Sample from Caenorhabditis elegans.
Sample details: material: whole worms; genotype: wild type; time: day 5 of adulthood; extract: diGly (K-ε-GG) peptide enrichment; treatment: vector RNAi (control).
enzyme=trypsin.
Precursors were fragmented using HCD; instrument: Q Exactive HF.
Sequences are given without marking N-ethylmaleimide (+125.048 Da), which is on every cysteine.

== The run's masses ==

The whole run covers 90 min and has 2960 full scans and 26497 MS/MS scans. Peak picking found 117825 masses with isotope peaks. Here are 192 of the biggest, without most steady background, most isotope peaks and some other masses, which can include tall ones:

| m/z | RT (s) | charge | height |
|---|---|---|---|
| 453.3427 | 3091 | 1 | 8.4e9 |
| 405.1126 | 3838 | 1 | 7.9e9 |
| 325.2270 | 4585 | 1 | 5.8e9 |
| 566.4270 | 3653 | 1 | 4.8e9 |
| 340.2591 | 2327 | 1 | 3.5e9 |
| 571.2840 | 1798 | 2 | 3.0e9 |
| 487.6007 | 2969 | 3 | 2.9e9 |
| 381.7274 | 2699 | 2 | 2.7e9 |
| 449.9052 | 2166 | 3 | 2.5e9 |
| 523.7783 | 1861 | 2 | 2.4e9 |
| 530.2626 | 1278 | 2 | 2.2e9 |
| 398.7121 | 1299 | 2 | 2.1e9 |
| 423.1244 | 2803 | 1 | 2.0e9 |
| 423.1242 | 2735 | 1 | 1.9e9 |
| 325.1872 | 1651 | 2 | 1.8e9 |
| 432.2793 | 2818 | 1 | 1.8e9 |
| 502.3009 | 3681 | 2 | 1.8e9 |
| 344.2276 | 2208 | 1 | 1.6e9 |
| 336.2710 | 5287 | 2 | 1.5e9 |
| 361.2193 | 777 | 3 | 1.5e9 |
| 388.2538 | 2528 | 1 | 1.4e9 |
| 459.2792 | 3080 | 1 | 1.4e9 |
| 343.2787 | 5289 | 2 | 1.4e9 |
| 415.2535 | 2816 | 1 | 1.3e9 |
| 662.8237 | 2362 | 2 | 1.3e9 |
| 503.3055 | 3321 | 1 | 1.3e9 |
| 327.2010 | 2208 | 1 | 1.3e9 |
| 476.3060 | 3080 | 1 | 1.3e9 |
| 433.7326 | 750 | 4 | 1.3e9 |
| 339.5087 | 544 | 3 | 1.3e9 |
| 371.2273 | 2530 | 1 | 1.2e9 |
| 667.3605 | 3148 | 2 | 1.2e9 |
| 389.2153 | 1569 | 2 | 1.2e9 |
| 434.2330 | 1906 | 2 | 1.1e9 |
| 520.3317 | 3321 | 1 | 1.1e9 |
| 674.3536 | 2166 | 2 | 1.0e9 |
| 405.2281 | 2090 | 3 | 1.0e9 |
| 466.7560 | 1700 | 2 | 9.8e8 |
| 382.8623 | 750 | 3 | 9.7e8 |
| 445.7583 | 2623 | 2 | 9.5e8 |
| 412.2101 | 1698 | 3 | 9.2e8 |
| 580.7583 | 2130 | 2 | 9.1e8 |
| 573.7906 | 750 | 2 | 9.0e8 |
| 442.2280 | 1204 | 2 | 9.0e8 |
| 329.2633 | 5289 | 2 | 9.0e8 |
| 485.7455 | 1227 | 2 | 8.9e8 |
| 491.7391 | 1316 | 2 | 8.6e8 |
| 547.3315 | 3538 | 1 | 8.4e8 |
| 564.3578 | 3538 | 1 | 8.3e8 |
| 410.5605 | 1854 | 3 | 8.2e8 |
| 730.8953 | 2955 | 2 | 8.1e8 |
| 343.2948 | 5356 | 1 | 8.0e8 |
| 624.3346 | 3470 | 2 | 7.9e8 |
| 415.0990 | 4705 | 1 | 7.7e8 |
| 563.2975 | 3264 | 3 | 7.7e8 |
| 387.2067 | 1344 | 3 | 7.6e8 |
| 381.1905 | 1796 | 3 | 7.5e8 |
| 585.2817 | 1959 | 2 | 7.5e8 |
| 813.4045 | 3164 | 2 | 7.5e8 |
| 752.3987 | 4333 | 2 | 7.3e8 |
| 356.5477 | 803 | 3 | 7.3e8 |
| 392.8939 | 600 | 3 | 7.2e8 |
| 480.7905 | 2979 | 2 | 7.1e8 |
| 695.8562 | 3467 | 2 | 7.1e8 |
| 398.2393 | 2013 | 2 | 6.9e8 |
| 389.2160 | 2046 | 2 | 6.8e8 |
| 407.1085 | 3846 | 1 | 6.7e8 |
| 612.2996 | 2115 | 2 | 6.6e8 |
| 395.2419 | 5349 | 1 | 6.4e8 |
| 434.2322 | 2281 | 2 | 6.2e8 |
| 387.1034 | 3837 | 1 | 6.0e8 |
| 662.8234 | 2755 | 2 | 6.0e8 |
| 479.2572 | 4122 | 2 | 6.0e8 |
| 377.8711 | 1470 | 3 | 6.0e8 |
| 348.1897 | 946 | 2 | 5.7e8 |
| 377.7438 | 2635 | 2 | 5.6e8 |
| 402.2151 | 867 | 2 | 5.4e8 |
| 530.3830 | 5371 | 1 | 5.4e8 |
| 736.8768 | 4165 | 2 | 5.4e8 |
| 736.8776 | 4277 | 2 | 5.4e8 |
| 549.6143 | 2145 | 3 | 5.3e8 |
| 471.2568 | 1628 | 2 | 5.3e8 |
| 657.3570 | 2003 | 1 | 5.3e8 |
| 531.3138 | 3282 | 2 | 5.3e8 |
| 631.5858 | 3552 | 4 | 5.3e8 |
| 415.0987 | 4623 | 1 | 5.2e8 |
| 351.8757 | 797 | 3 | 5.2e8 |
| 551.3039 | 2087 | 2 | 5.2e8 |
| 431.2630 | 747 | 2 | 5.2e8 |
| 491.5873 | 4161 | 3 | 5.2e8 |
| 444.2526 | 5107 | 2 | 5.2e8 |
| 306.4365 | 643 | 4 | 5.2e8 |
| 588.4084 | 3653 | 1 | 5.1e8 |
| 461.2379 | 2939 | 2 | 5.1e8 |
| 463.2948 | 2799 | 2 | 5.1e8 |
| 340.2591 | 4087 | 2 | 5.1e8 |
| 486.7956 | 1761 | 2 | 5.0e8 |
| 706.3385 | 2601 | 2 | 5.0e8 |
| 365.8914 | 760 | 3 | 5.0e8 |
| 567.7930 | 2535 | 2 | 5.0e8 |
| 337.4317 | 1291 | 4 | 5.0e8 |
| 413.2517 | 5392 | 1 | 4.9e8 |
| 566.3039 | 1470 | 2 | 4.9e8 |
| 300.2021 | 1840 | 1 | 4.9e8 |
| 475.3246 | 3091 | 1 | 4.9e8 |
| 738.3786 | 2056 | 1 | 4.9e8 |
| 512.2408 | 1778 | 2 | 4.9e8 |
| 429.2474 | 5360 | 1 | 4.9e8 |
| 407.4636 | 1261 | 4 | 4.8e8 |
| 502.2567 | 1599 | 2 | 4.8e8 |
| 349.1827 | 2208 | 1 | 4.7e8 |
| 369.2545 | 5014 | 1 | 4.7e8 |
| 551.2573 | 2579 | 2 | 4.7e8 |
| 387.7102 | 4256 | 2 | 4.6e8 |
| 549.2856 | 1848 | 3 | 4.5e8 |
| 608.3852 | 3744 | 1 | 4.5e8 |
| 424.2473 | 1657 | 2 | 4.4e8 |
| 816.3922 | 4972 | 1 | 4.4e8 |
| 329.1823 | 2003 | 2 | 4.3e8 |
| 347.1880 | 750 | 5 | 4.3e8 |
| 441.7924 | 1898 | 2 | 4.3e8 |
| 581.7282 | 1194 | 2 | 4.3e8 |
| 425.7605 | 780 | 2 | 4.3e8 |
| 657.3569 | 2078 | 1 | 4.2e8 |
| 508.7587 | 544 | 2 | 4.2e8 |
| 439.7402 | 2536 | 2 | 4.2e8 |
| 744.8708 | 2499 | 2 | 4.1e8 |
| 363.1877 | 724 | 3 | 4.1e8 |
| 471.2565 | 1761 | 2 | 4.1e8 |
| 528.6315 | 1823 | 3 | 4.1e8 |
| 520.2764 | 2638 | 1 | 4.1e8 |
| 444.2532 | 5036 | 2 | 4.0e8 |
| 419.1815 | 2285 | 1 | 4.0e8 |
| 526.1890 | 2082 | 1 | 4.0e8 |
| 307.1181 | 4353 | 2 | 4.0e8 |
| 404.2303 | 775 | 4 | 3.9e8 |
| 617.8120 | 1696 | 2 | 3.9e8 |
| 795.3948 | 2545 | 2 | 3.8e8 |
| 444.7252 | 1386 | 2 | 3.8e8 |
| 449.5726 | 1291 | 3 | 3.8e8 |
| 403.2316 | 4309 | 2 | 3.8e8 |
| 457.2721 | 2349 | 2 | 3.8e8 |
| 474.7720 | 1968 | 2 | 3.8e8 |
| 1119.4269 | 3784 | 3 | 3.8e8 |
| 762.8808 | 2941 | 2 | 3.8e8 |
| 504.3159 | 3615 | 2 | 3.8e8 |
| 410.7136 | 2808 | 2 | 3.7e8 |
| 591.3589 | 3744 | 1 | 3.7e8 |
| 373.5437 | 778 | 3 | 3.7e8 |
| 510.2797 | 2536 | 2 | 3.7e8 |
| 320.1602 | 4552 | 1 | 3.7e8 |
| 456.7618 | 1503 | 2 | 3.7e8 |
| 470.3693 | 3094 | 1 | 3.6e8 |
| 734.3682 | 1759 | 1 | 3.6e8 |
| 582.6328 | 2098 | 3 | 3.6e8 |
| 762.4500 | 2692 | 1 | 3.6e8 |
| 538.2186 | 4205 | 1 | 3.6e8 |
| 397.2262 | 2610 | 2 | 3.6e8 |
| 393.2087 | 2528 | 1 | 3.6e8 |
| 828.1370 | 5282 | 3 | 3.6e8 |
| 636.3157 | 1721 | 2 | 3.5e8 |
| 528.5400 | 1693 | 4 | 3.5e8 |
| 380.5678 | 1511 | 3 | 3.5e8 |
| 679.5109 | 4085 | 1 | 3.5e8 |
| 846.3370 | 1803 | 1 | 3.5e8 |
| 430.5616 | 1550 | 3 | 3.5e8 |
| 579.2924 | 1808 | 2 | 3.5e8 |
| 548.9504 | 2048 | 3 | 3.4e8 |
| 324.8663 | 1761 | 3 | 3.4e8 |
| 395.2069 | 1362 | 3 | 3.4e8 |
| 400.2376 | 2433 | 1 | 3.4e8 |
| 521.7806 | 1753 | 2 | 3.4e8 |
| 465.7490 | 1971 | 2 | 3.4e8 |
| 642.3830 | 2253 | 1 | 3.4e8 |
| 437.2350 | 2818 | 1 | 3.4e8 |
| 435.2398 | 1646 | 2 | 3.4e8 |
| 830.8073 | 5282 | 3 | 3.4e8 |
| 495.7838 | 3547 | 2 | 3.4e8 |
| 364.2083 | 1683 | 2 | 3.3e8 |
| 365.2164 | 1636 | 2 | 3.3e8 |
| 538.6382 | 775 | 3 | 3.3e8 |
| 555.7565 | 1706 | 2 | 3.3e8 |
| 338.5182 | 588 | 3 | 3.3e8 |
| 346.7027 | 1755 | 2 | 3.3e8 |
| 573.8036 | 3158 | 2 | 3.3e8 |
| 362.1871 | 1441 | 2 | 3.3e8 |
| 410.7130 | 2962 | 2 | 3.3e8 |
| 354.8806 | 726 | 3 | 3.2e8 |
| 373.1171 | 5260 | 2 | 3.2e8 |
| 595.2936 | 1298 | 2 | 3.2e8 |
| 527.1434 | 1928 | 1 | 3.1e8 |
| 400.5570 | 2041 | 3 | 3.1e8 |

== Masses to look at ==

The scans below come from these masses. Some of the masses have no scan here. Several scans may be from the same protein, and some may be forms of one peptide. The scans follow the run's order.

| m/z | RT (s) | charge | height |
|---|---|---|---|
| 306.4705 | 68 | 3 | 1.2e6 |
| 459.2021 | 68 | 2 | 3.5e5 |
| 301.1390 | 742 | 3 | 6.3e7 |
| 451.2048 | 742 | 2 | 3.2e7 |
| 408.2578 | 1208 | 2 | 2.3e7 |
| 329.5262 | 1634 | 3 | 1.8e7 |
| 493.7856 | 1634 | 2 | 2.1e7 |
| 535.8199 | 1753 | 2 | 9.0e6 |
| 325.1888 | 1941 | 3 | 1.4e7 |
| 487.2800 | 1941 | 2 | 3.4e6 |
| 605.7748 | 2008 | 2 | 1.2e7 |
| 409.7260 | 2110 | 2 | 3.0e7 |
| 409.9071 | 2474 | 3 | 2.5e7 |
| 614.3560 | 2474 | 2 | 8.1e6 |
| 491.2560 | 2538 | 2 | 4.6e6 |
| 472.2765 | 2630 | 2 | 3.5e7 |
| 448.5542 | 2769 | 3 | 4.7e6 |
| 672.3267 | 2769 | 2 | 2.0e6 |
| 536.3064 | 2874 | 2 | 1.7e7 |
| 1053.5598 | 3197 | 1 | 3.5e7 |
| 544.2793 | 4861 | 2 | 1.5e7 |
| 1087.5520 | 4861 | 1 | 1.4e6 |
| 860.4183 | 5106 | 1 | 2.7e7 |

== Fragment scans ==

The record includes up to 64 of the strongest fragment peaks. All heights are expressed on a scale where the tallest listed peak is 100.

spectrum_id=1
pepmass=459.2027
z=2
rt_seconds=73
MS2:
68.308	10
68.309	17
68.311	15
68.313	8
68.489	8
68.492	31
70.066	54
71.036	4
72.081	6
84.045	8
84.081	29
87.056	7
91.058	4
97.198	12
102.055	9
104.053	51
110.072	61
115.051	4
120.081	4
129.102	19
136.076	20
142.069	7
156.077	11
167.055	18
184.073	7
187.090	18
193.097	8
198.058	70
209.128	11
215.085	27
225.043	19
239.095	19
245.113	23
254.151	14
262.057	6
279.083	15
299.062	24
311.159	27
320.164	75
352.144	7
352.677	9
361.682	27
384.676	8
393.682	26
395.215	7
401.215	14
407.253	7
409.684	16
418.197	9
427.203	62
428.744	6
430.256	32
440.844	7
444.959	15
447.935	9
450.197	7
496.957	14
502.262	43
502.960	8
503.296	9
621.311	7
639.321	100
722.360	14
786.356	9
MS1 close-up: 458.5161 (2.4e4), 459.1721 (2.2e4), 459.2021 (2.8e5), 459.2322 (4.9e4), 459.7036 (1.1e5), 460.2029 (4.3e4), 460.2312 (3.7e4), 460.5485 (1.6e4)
Peak annotations: 245.113 y2 +PE, 401.215 y3 +R, 502.262 y4 +T, 639.321 y5 +H, 320.164 y5++, 786.356 y6 +M(ox), 393.682 y6++, 279.083 b2 +MM(ox), 621.311 y5-H2O, 311.159 y5-H2O++, 722.360 y6-CH4SO, 361.682 y6-CH4SO++, 384.676 y6-H2O++, 215.085 b2-CH4SO, 352.144 b3-CH4SO, 427.203 precursor-CH4SO++, 450.197 precursor-H2O++, 395.215 internal HTR, 70.066 imm P, 84.045 imm E-H2O, 102.055 imm E, 104.053 imm M, 110.072 imm H
ID: MM(ox)HTRPE
Chance of being right: 0.99
Alternative assignments: none close

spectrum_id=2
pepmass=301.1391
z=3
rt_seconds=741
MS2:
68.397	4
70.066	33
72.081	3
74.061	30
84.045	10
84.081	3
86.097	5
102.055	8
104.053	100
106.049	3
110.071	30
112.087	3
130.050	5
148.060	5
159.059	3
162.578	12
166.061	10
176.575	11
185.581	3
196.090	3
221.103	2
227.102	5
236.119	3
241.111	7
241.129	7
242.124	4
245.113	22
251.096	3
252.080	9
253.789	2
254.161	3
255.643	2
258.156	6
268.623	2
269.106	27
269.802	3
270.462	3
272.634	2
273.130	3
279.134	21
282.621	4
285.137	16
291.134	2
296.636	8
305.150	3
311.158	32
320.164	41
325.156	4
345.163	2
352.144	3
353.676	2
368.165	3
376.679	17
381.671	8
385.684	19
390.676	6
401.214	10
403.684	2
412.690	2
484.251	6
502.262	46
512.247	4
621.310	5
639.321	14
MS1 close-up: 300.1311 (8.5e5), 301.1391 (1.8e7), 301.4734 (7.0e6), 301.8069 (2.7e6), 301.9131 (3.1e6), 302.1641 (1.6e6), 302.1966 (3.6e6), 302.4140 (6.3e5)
Compared with scan 1, this peptide measures about 16.00 Da lighter. Shared peaks include scan 1's y2, y3, y4, y5 and y5++. Moved by the same mass, divided by the ion's charge: that scan's y6++ to 385.684.
Peak annotations: 148.060 y1 +E, 245.113 y2 +P, 401.214 y3 +R, 502.262 y4 +T, 639.321 y5 +H, 320.164 y5++, 385.684 y6++ +M, 130.050 y1-H2O, 227.102 y2-H2O, 484.251 y4-H2O, 621.310 y5-H2O, 311.158 y5-H2O++, 376.679 y6-H2O++, 241.111 internal MH-CO, 254.161 internal RP, 258.156 internal TR, 269.106 internal MH, 70.066 imm P, 74.061 imm T, 84.045 imm E-H2O, 102.055 imm E, 104.053 imm M, 110.071 imm H, 112.087 imm R-NH3
ID: MMHTRPE
Chance of being right: 0.99
Alternative assignments: none close

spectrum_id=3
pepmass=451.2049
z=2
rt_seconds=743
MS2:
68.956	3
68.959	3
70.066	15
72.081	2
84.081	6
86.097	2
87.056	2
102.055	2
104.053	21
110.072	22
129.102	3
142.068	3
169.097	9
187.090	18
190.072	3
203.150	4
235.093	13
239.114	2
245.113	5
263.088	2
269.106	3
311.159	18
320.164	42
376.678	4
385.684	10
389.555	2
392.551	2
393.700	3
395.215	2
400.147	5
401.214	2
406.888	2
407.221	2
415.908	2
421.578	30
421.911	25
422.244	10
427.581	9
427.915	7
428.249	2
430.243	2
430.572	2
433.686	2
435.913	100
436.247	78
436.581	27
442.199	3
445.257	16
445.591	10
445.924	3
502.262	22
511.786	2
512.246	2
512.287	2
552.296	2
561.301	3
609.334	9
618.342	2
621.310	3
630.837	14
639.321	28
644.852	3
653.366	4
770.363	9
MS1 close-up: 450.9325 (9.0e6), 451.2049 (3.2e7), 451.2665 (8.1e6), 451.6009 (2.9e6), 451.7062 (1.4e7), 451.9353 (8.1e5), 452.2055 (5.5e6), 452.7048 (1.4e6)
The same neutral mass as scan 2, at another charge and at about the same time. Shared peaks include that scan's y2, y3, y4, y5, y5++ and y6++.
Peak annotations: 245.113 y2 +PE, 401.214 y3 +R, 502.262 y4 +T, 639.321 y5 +H, 320.164 y5++, 770.363 y6 +M, 385.684 y6++, 263.088 b2 +MM, 400.147 b3 +H, 621.310 y5-H2O, 311.159 y5-H2O++, 376.678 y6-H2O++, 235.093 a2, 442.199 precursor-H2O++, 395.215 internal HTR, 70.066 imm P, 102.055 imm E, 104.053 imm M, 110.072 imm H
ID: MMHTRPE
Chance of being right: 0.95
Alternative assignments: none close

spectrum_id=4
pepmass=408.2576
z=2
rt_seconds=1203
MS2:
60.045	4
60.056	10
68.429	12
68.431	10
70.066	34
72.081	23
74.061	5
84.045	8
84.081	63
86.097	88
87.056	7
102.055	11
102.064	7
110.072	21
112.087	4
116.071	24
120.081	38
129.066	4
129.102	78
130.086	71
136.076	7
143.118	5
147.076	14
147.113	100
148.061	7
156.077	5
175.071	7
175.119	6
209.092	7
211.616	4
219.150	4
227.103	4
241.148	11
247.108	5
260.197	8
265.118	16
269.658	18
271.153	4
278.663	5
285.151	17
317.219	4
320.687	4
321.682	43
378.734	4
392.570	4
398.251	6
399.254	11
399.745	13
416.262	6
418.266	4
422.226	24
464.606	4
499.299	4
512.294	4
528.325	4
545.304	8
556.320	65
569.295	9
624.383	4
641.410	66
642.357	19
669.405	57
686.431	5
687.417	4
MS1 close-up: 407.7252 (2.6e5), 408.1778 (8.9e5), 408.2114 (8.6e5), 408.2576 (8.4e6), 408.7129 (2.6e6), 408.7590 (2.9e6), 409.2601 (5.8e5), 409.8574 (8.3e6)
Peak annotations: 147.113 y1 +K, 260.197 y2 +I, 317.219 y3 +G, 418.266 y4 +T, 398.251 b3 +RIQ, 499.299 b4 +T, 556.320 b5 +G, 278.663 b5++, 669.405 b6 +I, 129.102 y1-H2O, 130.086 y1-NH3, 241.148 b4-H2O++, 269.658 b5-H2O++, 528.325 a5, 641.410 a6, 399.254 precursor-H2O++, 399.745 precursor-NH3++, 74.061 imm T, 84.045 imm Q-NH3, 84.081 imm K-NH3, 86.097 imm L/I, 112.087 imm R-NH3
ID: RIQTGIK
Chance of being right: 0.85
Alternative assignments: none close

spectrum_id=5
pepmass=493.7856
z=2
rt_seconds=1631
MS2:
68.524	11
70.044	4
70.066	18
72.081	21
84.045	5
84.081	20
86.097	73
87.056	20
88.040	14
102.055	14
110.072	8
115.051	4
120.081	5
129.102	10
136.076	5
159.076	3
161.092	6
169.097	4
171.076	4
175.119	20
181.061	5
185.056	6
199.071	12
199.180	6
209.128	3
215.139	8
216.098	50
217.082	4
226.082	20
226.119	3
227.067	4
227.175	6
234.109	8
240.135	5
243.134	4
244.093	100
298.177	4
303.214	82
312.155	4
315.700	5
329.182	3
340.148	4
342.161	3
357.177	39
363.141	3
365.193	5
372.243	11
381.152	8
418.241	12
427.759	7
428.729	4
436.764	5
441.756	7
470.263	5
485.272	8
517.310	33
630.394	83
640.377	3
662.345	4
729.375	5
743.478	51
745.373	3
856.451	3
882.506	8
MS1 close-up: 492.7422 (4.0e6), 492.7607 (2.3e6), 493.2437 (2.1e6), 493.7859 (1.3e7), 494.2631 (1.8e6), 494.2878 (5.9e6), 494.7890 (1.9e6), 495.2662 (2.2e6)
Peak annotations: 175.119 y1 +R, 303.214 y2 +K, 418.241 y3 +D, 517.310 y4 +V, 630.394 y5 +I, 315.700 y5++, 743.478 y6 +I, 372.243 y6++, 436.764 y7++ +E, 244.093 b2 +NE, 357.177 b3 +I, 470.263 b4 +I, 427.759 y7-H2O++, 226.082 b2-H2O, 227.067 b2-NH3, 340.148 b3-NH3, 87.056 a1, 216.098 a2, 329.182 a3, 485.272 precursor-NH3++, 199.180 internal II-CO, 215.139 internal EI-CO, 227.175 internal II, 243.134 internal EI, 72.081 imm V, 84.045 imm E-H2O, 84.081 imm K-NH3, 86.097 imm L/I, 88.040 imm D, 102.055 imm E
ID: NEIIVDKR
Chance of being right: 0.99
Alternative assignments: none close

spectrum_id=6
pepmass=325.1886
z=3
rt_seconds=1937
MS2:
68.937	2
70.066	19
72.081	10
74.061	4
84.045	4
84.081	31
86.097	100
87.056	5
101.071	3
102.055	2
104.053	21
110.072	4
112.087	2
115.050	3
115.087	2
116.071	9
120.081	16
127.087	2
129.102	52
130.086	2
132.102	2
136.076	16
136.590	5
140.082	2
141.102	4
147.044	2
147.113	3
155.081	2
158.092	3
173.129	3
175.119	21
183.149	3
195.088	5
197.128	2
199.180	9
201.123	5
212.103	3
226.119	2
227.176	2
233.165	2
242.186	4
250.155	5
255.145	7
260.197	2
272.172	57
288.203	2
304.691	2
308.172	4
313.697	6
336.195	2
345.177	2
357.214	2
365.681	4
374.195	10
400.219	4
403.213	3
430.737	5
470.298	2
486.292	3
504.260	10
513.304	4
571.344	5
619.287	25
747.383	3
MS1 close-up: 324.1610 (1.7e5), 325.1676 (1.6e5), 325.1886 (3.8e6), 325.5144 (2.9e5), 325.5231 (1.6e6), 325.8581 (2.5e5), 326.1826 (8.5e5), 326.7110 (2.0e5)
Peak annotations: 175.119 y1 +R, 272.172 y2 +P, 136.590 y2++, 403.213 y3 +M, 504.260 y4 +T, 619.287 y5 +D, 747.383 y6 +K, 374.195 y6++, 430.737 y7++ +L, 227.176 b2 +LL, 470.298 b4 +KD, 571.344 b5 +T, 400.219 b7++ +MP, 158.092 y1-NH3, 255.145 y2-NH3, 365.681 y6-NH3++, 199.180 a2, 242.186 internal LK, 345.177 internal KDT, 357.214 internal LKD, 70.066 imm P, 74.061 imm T, 84.081 imm K-NH3, 86.097 imm L/I, 104.053 imm M, 112.087 imm R-NH3
ID: LLKDTMPR
Chance of being right: 0.99
Alternative assignments: none close

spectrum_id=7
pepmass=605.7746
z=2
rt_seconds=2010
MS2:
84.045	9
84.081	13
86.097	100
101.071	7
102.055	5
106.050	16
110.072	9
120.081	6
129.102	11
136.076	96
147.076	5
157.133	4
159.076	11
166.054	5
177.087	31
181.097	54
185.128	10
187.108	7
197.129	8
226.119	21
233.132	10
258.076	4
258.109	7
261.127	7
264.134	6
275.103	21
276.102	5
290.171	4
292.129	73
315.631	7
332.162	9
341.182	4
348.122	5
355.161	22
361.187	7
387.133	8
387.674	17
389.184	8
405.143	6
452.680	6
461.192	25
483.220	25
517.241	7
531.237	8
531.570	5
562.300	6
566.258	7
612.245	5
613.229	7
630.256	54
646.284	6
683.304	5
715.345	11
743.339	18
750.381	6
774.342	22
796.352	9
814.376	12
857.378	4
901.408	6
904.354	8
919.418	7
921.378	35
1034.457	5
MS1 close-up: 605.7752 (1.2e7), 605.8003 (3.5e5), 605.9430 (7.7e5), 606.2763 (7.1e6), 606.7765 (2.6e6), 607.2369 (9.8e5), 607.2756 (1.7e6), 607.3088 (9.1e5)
Peak annotations: 106.050 y1 +S, 177.087 y2 +A, 290.171 y3 +I, 919.418 y8, 292.129 b2 +YQ, 389.184 b3 +P, 517.241 b4 +Q, 646.284 b5 +E, 774.342 b6 +Q, 921.378 b7 +M(ox), 1034.457 b8 +I, 159.076 y2-H2O, 901.408 y8-H2O, 275.103 b2-NH3, 857.378 b7-CH4SO, 904.354 b7-NH3, 264.134 a2, 361.187 a3, 157.133 internal IA-CO, 185.128 internal IA, 226.119 internal QP, 233.132 internal M(ox)I-CO, 258.109 internal QE, 261.127 internal M(ox)I, 276.102 internal QM(ox), 332.162 internal M(ox)IA, 355.161 internal PQE, 387.133 internal EQM(ox)-H2O, 405.143 internal EQM(ox), 483.220 internal QPQE, 630.256 internal PQEQM(ox), 743.339 internal PQEQM(ox)I, 84.045 imm E-H2O, 86.097 imm L/I, 101.071 imm Q, 102.055 imm E, 136.076 imm Y
ID: YQPQEQM(ox)IAS
Chance of being right: 0.99
Alternative assignments: none close

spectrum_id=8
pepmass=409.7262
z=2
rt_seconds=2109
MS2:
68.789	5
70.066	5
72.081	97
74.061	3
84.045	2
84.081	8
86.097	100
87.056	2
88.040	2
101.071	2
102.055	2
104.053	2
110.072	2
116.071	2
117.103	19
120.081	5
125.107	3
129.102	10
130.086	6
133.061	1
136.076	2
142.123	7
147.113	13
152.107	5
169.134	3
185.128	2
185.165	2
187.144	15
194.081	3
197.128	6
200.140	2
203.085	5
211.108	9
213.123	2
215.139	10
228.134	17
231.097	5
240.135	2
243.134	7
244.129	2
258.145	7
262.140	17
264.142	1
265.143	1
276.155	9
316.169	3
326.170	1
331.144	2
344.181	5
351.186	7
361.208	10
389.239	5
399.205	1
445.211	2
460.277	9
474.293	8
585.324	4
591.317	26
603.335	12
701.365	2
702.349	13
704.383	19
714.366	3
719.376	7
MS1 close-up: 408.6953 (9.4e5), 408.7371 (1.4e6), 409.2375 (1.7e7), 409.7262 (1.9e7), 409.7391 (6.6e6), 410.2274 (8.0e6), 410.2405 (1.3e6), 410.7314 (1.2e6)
Peak annotations: 147.113 y1 +K, 276.155 y2 +E, 389.239 y3 +L, 460.277 y4 +A, 591.317 y5 +M, 719.376 y6 +Q, 228.134 b2 +VQ, 129.102 y1-H2O, 130.086 y1-NH3, 258.145 y2-H2O, 701.365 y6-H2O, 702.349 y6-NH3, 351.186 y6-H2O++, 211.108 b2-NH3, 200.140 a2, 185.128 internal AL, 203.085 internal MA, 215.139 internal LE-CO, 243.134 internal LE, 316.169 internal MAL, 331.144 internal QMA, 445.211 internal MALE, 72.081 imm V, 84.045 imm E-H2O, 84.081 imm K-NH3, 86.097 imm L/I, 101.071 imm Q, 102.055 imm E, 104.053 imm M
ID: VQMALEK
Chance of being right: 0.99
Alternative assignments: none close

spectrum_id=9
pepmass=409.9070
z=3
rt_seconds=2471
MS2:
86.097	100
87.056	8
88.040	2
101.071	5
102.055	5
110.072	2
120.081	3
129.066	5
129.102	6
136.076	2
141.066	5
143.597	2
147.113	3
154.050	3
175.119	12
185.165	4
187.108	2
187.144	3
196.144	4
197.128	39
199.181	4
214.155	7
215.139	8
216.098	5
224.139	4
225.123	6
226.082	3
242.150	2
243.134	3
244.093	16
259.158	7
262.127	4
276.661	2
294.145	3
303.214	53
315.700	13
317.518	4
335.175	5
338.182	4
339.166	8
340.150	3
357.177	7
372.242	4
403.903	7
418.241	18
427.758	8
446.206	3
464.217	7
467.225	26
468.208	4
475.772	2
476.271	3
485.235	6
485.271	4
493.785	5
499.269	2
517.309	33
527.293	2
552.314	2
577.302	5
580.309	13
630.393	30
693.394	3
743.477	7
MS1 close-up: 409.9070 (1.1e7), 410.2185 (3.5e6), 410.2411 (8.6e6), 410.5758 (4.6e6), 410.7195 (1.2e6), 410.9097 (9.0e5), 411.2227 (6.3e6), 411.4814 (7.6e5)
Compared with scan 5, the neutral mass is about 241.14 Da heavier. Recurring here: scan 5's y1, y2, y3, y4, y5, y5++, y6 and y6++. Moved by the same mass: that scan's b2 to 485.235 (b4 here).
Peak annotations: 175.119 y1 +R, 303.214 y2 +K, 418.241 y3 +D, 517.309 y4 +V, 259.158 y4++, 630.393 y5 +I, 315.700 y5++, 743.477 y6 +I, 372.242 y6++, 493.785 y8++ +NE, 242.150 b2 +QL, 485.235 b4 +NE, 143.597 y2-NH3++, 427.758 y7-H2O++, 485.271 y8-NH3++, 224.139 b2-H2O, 225.123 b2-NH3, 338.182 b3-H2O, 339.166 b3-NH3, 467.225 b4-H2O, 468.208 b4-NH3, 580.309 b5-H2O, 693.394 b6-H2O, 101.071 a1, 214.155 a2, 403.903 precursor-H2O+++, 215.139 internal EI-CO, 216.098 internal NE-CO, 226.082 internal NE-H2O, 243.134 internal EI, 244.093 internal NE, 357.177 internal LNE, 86.097 imm L/I, 87.056 imm N, 88.040 imm D, 102.055 imm E
ID: QLNEIIVDKR
Chance of being right: 0.99
Alternative assignments: none close

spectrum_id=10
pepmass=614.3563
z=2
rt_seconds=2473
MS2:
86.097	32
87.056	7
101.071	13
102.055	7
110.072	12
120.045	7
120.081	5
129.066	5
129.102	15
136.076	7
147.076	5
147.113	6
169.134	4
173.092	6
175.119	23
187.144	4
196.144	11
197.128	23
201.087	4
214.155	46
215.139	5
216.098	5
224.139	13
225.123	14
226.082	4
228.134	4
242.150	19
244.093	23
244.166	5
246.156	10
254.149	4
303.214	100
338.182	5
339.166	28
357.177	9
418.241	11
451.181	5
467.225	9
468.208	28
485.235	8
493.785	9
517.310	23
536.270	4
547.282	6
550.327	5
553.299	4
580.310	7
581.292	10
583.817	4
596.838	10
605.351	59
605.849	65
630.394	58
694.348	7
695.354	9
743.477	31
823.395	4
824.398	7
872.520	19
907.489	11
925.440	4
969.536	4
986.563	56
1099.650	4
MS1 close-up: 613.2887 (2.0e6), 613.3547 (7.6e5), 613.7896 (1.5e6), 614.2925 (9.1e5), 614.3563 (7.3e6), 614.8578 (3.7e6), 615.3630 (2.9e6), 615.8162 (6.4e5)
The same neutral mass as scan 9, in a different charge state and at about the same time. Shared peaks include that scan's b4, y1, y2, y3, y4, y5, y6 and y8++.
Peak annotations: 175.119 y1 +R, 303.214 y2 +K, 418.241 y3 +D, 517.310 y4 +V, 630.394 y5 +I, 743.477 y6 +I, 872.520 y7 +E, 986.563 y8 +N, 493.785 y8++, 1099.650 y9 +L, 550.327 y9++, 242.150 b2 +QL, 485.235 b4 +NE, 969.536 y8-NH3, 224.139 b2-H2O, 225.123 b2-NH3, 338.182 b3-H2O, 339.166 b3-NH3, 467.225 b4-H2O, 468.208 b4-NH3, 580.310 b5-H2O, 581.292 b5-NH3, 907.489 b8-H2O, 101.071 a1, 214.155 a2, 605.351 precursor-H2O++, 605.849 precursor-NH3++, 216.098 internal NE-CO, 226.082 internal NE-H2O, 228.134 internal LN, 244.093 internal NE, 357.177 internal LNE, 86.097 imm L/I, 87.056 imm N, 102.055 imm E
ID: QLNEIIVDKR
Chance of being right: 0.99
Alternative assignments: none close

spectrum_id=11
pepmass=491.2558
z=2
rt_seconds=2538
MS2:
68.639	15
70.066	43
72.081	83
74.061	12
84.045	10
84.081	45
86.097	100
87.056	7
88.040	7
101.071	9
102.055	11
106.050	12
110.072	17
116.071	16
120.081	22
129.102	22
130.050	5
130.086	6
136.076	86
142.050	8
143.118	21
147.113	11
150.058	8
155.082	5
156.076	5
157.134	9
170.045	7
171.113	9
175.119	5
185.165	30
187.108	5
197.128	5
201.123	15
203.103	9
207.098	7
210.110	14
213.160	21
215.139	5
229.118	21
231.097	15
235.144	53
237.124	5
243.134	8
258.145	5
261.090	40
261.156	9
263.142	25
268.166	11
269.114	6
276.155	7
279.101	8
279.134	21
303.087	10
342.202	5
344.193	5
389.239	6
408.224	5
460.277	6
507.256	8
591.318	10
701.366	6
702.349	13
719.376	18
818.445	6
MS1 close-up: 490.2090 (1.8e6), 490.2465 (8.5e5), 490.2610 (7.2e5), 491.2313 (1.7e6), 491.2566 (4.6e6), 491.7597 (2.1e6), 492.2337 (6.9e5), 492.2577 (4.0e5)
Against scan 8, the neutral mass is about 163.06 Da heavier. Recurring here: scan 8's y1, y2, y3, y4, y5 and y6.
Peak annotations: 147.113 y1 +K, 276.155 y2 +E, 389.239 y3 +L, 460.277 y4 +A, 591.318 y5 +M, 719.376 y6 +Q, 818.445 y7 +V, 263.142 b2 +YV, 129.102 y1-H2O, 130.086 y1-NH3, 258.145 y2-H2O, 701.366 y6-H2O, 702.349 y6-NH3, 235.144 a2, 215.139 internal LE-CO, 243.134 internal LE, 72.081 imm V, 84.045 imm E-H2O, 84.081 imm K-NH3, 86.097 imm L/I, 101.071 imm Q, 102.055 imm E, 136.076 imm Y
ID: YVQMALEK
Chance of being right: 0.99
Alternative assignments: none close

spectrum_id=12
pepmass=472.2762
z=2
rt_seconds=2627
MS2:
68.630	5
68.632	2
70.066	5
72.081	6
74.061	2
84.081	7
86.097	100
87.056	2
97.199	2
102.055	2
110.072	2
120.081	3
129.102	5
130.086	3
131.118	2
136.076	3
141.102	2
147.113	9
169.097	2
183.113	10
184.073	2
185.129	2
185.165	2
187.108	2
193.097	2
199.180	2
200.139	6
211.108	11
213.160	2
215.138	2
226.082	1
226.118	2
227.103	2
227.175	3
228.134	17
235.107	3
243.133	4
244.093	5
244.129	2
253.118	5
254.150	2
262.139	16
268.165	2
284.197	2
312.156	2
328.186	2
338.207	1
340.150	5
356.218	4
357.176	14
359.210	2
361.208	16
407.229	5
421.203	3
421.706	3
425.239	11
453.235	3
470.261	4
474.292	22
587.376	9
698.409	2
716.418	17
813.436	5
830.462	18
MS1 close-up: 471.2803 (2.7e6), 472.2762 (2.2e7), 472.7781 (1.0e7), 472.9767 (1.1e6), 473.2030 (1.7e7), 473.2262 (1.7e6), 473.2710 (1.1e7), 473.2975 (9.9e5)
Peak annotations: 147.113 y1 +K, 262.139 y2 +D, 361.208 y3 +V, 474.292 y4 +I, 587.376 y5 +I, 716.418 y6 +E, 830.462 y7 +N, 228.134 b2 +LN, 357.176 b3 +E, 470.261 b4 +I, 129.102 y1-H2O, 130.086 y1-NH3, 244.129 y2-H2O, 698.409 y6-H2O, 813.436 y7-NH3, 211.108 b2-NH3, 340.150 b3-NH3, 453.235 b4-NH3, 200.139 a2, 185.165 internal IV-CO, 199.180 internal II-CO, 213.160 internal IV, 215.138 internal EI-CO, 226.082 internal NE-H2O, 227.175 internal II, 243.133 internal EI, 244.093 internal NE, 328.186 internal IVD, 338.207 internal EII-H2O, 356.218 internal EII, 72.081 imm V, 84.081 imm K-NH3, 86.097 imm L/I, 87.056 imm N, 102.055 imm E
ID: LNEIIVDK
Chance of being right: 0.99
Alternative assignments: none close

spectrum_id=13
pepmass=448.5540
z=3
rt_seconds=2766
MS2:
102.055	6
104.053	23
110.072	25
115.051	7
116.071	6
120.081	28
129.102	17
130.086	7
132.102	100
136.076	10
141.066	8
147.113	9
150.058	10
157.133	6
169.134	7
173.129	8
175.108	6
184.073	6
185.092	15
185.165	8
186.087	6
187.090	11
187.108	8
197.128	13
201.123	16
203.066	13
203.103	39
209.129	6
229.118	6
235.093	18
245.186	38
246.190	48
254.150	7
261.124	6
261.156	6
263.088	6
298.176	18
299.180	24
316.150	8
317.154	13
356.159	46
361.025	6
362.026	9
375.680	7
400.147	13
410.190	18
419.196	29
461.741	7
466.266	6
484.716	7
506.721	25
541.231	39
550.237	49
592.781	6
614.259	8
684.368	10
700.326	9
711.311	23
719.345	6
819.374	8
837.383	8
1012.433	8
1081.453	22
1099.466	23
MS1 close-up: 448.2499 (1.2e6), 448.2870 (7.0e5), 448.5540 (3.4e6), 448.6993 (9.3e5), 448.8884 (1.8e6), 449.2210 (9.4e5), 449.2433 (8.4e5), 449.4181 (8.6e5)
Peak annotations: 132.102 y1 +L, 245.186 y2 +L, 263.088 b2 +MM, 400.147 b3 +H, 1012.433 b8, 506.721 b8++, 1099.466 b9 +S, 550.237 b9++, 1081.453 b9-H2O, 541.231 b9-H2O++, 235.093 a2, 102.055 imm E, 104.053 imm M, 110.072 imm H
ID: MMHTRPEESLL
Chance of being right: 0.98
Alternative assignments: none close

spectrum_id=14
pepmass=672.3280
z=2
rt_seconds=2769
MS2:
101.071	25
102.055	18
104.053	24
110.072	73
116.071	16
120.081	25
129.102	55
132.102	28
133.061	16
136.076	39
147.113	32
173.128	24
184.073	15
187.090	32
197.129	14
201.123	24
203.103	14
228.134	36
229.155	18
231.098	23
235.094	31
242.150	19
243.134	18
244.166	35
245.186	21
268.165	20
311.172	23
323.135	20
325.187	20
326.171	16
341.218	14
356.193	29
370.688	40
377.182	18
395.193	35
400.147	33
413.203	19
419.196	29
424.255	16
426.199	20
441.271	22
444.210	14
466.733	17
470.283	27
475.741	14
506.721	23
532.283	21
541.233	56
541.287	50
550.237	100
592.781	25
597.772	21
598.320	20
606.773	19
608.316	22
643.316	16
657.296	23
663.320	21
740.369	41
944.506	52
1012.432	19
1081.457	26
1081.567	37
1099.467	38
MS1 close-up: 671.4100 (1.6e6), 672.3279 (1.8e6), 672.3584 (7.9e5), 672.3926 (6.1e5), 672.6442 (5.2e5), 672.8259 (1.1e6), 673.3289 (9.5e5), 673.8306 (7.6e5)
Same neutral mass as scan 13, in a different charge state and at about the same time. Shared peaks include scan 13's b3, b8, b8++, b9, b9++, y1 and y2.
Peak annotations: 132.102 y1 +L, 245.186 y2 +L, 944.506 y8, 1081.567 y9 +H, 541.287 y9++, 400.147 b3 +MMH, 657.296 b5 +TR, 1012.432 b8 +PEE, 506.721 b8++, 1099.467 b9 +S, 550.237 b9++, 606.773 b10++ +L, 532.283 y9-H2O++, 1081.457 b9-H2O, 541.233 b9-H2O++, 597.772 b10-H2O++, 235.094 a2, 663.320 precursor-H2O++, 173.128 internal SL-CO, 201.123 internal SL, 102.055 imm E, 104.053 imm M, 110.072 imm H
ID: MMHTRPEESLL
Chance of being right: 0.99
Alternative assignments: none close

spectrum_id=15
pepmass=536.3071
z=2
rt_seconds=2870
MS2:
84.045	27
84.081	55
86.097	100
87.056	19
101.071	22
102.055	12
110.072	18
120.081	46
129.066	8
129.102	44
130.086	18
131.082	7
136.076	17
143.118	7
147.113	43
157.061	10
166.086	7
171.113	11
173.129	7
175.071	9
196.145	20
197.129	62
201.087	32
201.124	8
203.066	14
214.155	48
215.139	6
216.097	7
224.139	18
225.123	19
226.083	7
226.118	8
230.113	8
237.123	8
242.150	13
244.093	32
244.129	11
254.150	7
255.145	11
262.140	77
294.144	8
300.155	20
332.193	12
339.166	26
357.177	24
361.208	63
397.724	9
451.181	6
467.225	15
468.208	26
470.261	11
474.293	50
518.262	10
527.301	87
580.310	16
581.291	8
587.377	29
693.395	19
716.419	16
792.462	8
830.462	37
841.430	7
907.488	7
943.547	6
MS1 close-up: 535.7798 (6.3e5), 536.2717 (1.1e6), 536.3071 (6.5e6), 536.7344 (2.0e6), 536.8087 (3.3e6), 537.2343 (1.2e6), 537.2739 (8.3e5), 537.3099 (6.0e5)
Compared with scan 12, the neutral mass is about 128.06 Da heavier. The peaks in common include that scan's y1, y2, y3, y4, y5, y6 and y7.
Peak annotations: 147.113 y1 +K, 262.140 y2 +D, 361.208 y3 +V, 474.293 y4 +I, 587.377 y5 +I, 716.419 y6 +E, 830.462 y7 +N, 943.547 y8 +L, 242.150 b2 +QL, 129.102 y1-H2O, 130.086 y1-NH3, 244.129 y2-H2O, 224.139 b2-H2O, 225.123 b2-NH3, 339.166 b3-NH3, 467.225 b4-H2O, 468.208 b4-NH3, 580.310 b5-H2O, 581.291 b5-NH3, 693.395 b6-H2O, 792.462 b7-H2O, 907.488 b8-H2O, 101.071 a1, 214.155 a2, 527.301 precursor-H2O++, 216.097 internal NE-CO, 226.083 internal NE-H2O, 244.093 internal NE, 357.177 internal LNE, 470.261 internal LNEI, 84.045 imm E-H2O, 84.081 imm K-NH3, 86.097 imm L/I, 87.056 imm N, 102.055 imm E
ID: QLNEIIVDK
Chance of being right: 0.99
Alternative assignments: none close

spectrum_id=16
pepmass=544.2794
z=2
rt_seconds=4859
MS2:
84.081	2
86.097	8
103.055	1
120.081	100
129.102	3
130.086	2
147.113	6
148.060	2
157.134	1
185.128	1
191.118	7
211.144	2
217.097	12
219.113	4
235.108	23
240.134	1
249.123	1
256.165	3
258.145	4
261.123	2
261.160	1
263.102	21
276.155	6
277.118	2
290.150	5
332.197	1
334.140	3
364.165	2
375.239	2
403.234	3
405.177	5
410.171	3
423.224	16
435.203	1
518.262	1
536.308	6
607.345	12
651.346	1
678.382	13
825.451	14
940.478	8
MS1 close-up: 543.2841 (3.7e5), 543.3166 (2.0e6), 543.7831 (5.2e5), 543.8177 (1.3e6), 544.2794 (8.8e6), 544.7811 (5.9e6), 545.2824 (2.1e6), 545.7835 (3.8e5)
Peak annotations: 147.113 y1 +K, 276.155 y2 +E, 423.224 y3 +F, 536.308 y4 +I, 607.345 y5 +A, 678.382 y6 +A, 825.451 y7 +F, 940.478 y8 +D, 263.102 b2 +FD, 410.171 b3 +F, 129.102 y1-H2O, 130.086 y1-NH3, 258.145 y2-H2O, 235.108 a2, 157.134 internal AI-CO, 185.128 internal AI, 191.118 internal FA-CO, 219.113 internal FA, 249.123 internal FE-CO, 256.165 internal AAI, 261.160 internal IF, 277.118 internal FE, 290.150 internal FAA, 332.197 internal AIF, 334.140 internal DFA, 403.234 internal FAAI, 405.177 internal DFAA, 84.081 imm K-NH3, 86.097 imm L/I, 120.081 imm F
ID: FDFAAIFEK
Chance of being right: 0.99
Alternative assignments: none close

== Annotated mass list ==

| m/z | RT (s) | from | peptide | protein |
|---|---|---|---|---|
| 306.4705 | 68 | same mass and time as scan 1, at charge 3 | MM(ox)HTRPE | vit-2 (or a close relative) |
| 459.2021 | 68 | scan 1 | MM(ox)HTRPE | vit-2 (or a close relative) |
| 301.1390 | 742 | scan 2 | MMHTRPE | vit-2 (or a close relative) |
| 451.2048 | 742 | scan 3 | MMHTRPE | vit-2 (or a close relative) |
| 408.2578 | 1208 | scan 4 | RIQTGIK | vit-2 |
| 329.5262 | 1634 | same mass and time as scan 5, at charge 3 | NEIIVDKR | vit-2 (or a close relative) |
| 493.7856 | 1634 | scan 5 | NEIIVDKR | vit-2 (or a close relative) |
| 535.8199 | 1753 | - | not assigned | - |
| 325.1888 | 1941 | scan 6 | LLKDTMPR | vit-2 (or a close relative) |
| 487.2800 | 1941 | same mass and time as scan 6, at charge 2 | LLKDTMPR | vit-2 (or a close relative) |
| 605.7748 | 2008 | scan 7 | YQPQEQM(ox)IAS | vit-2 (or a close relative) |
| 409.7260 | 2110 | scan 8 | VQMALEK | vit-2 (or a close relative) |
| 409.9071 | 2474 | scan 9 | QLNEIIVDKR | vit-2 (or a close relative) |
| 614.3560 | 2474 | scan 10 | QLNEIIVDKR | vit-2 (or a close relative) |
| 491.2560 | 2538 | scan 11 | YVQMALEK | vit-2 (or a close relative) |
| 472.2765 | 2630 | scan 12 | LNEIIVDK | vit-2 (or a close relative) |
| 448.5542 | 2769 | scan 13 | MMHTRPEESLL | vit-2 (or a close relative) |
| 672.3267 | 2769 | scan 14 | MMHTRPEESLL | vit-2 (or a close relative) |
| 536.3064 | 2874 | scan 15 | QLNEIIVDK | vit-2 (or a close relative) |
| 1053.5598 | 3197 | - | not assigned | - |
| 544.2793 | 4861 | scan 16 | FDFAAIFEK | vit-2 (or a close relative) |
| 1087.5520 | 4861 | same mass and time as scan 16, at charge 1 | FDFAAIFEK | vit-2 (or a close relative) |
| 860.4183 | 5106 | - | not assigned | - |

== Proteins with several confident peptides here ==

- Scans 1, 2, 3, 4, 5, 6, 7, 8, 9, 10, 11, 12, 13, 14, 15 and 16: 12 peptides of Vitellogenin-2 (vit-2, P05690). These scans cover residues 526-535, 550-557, 584-594, 644-653, 671-679, 716-723 and 739-745 of its 1613 residues. 11 of the peptides could also come from a close relative.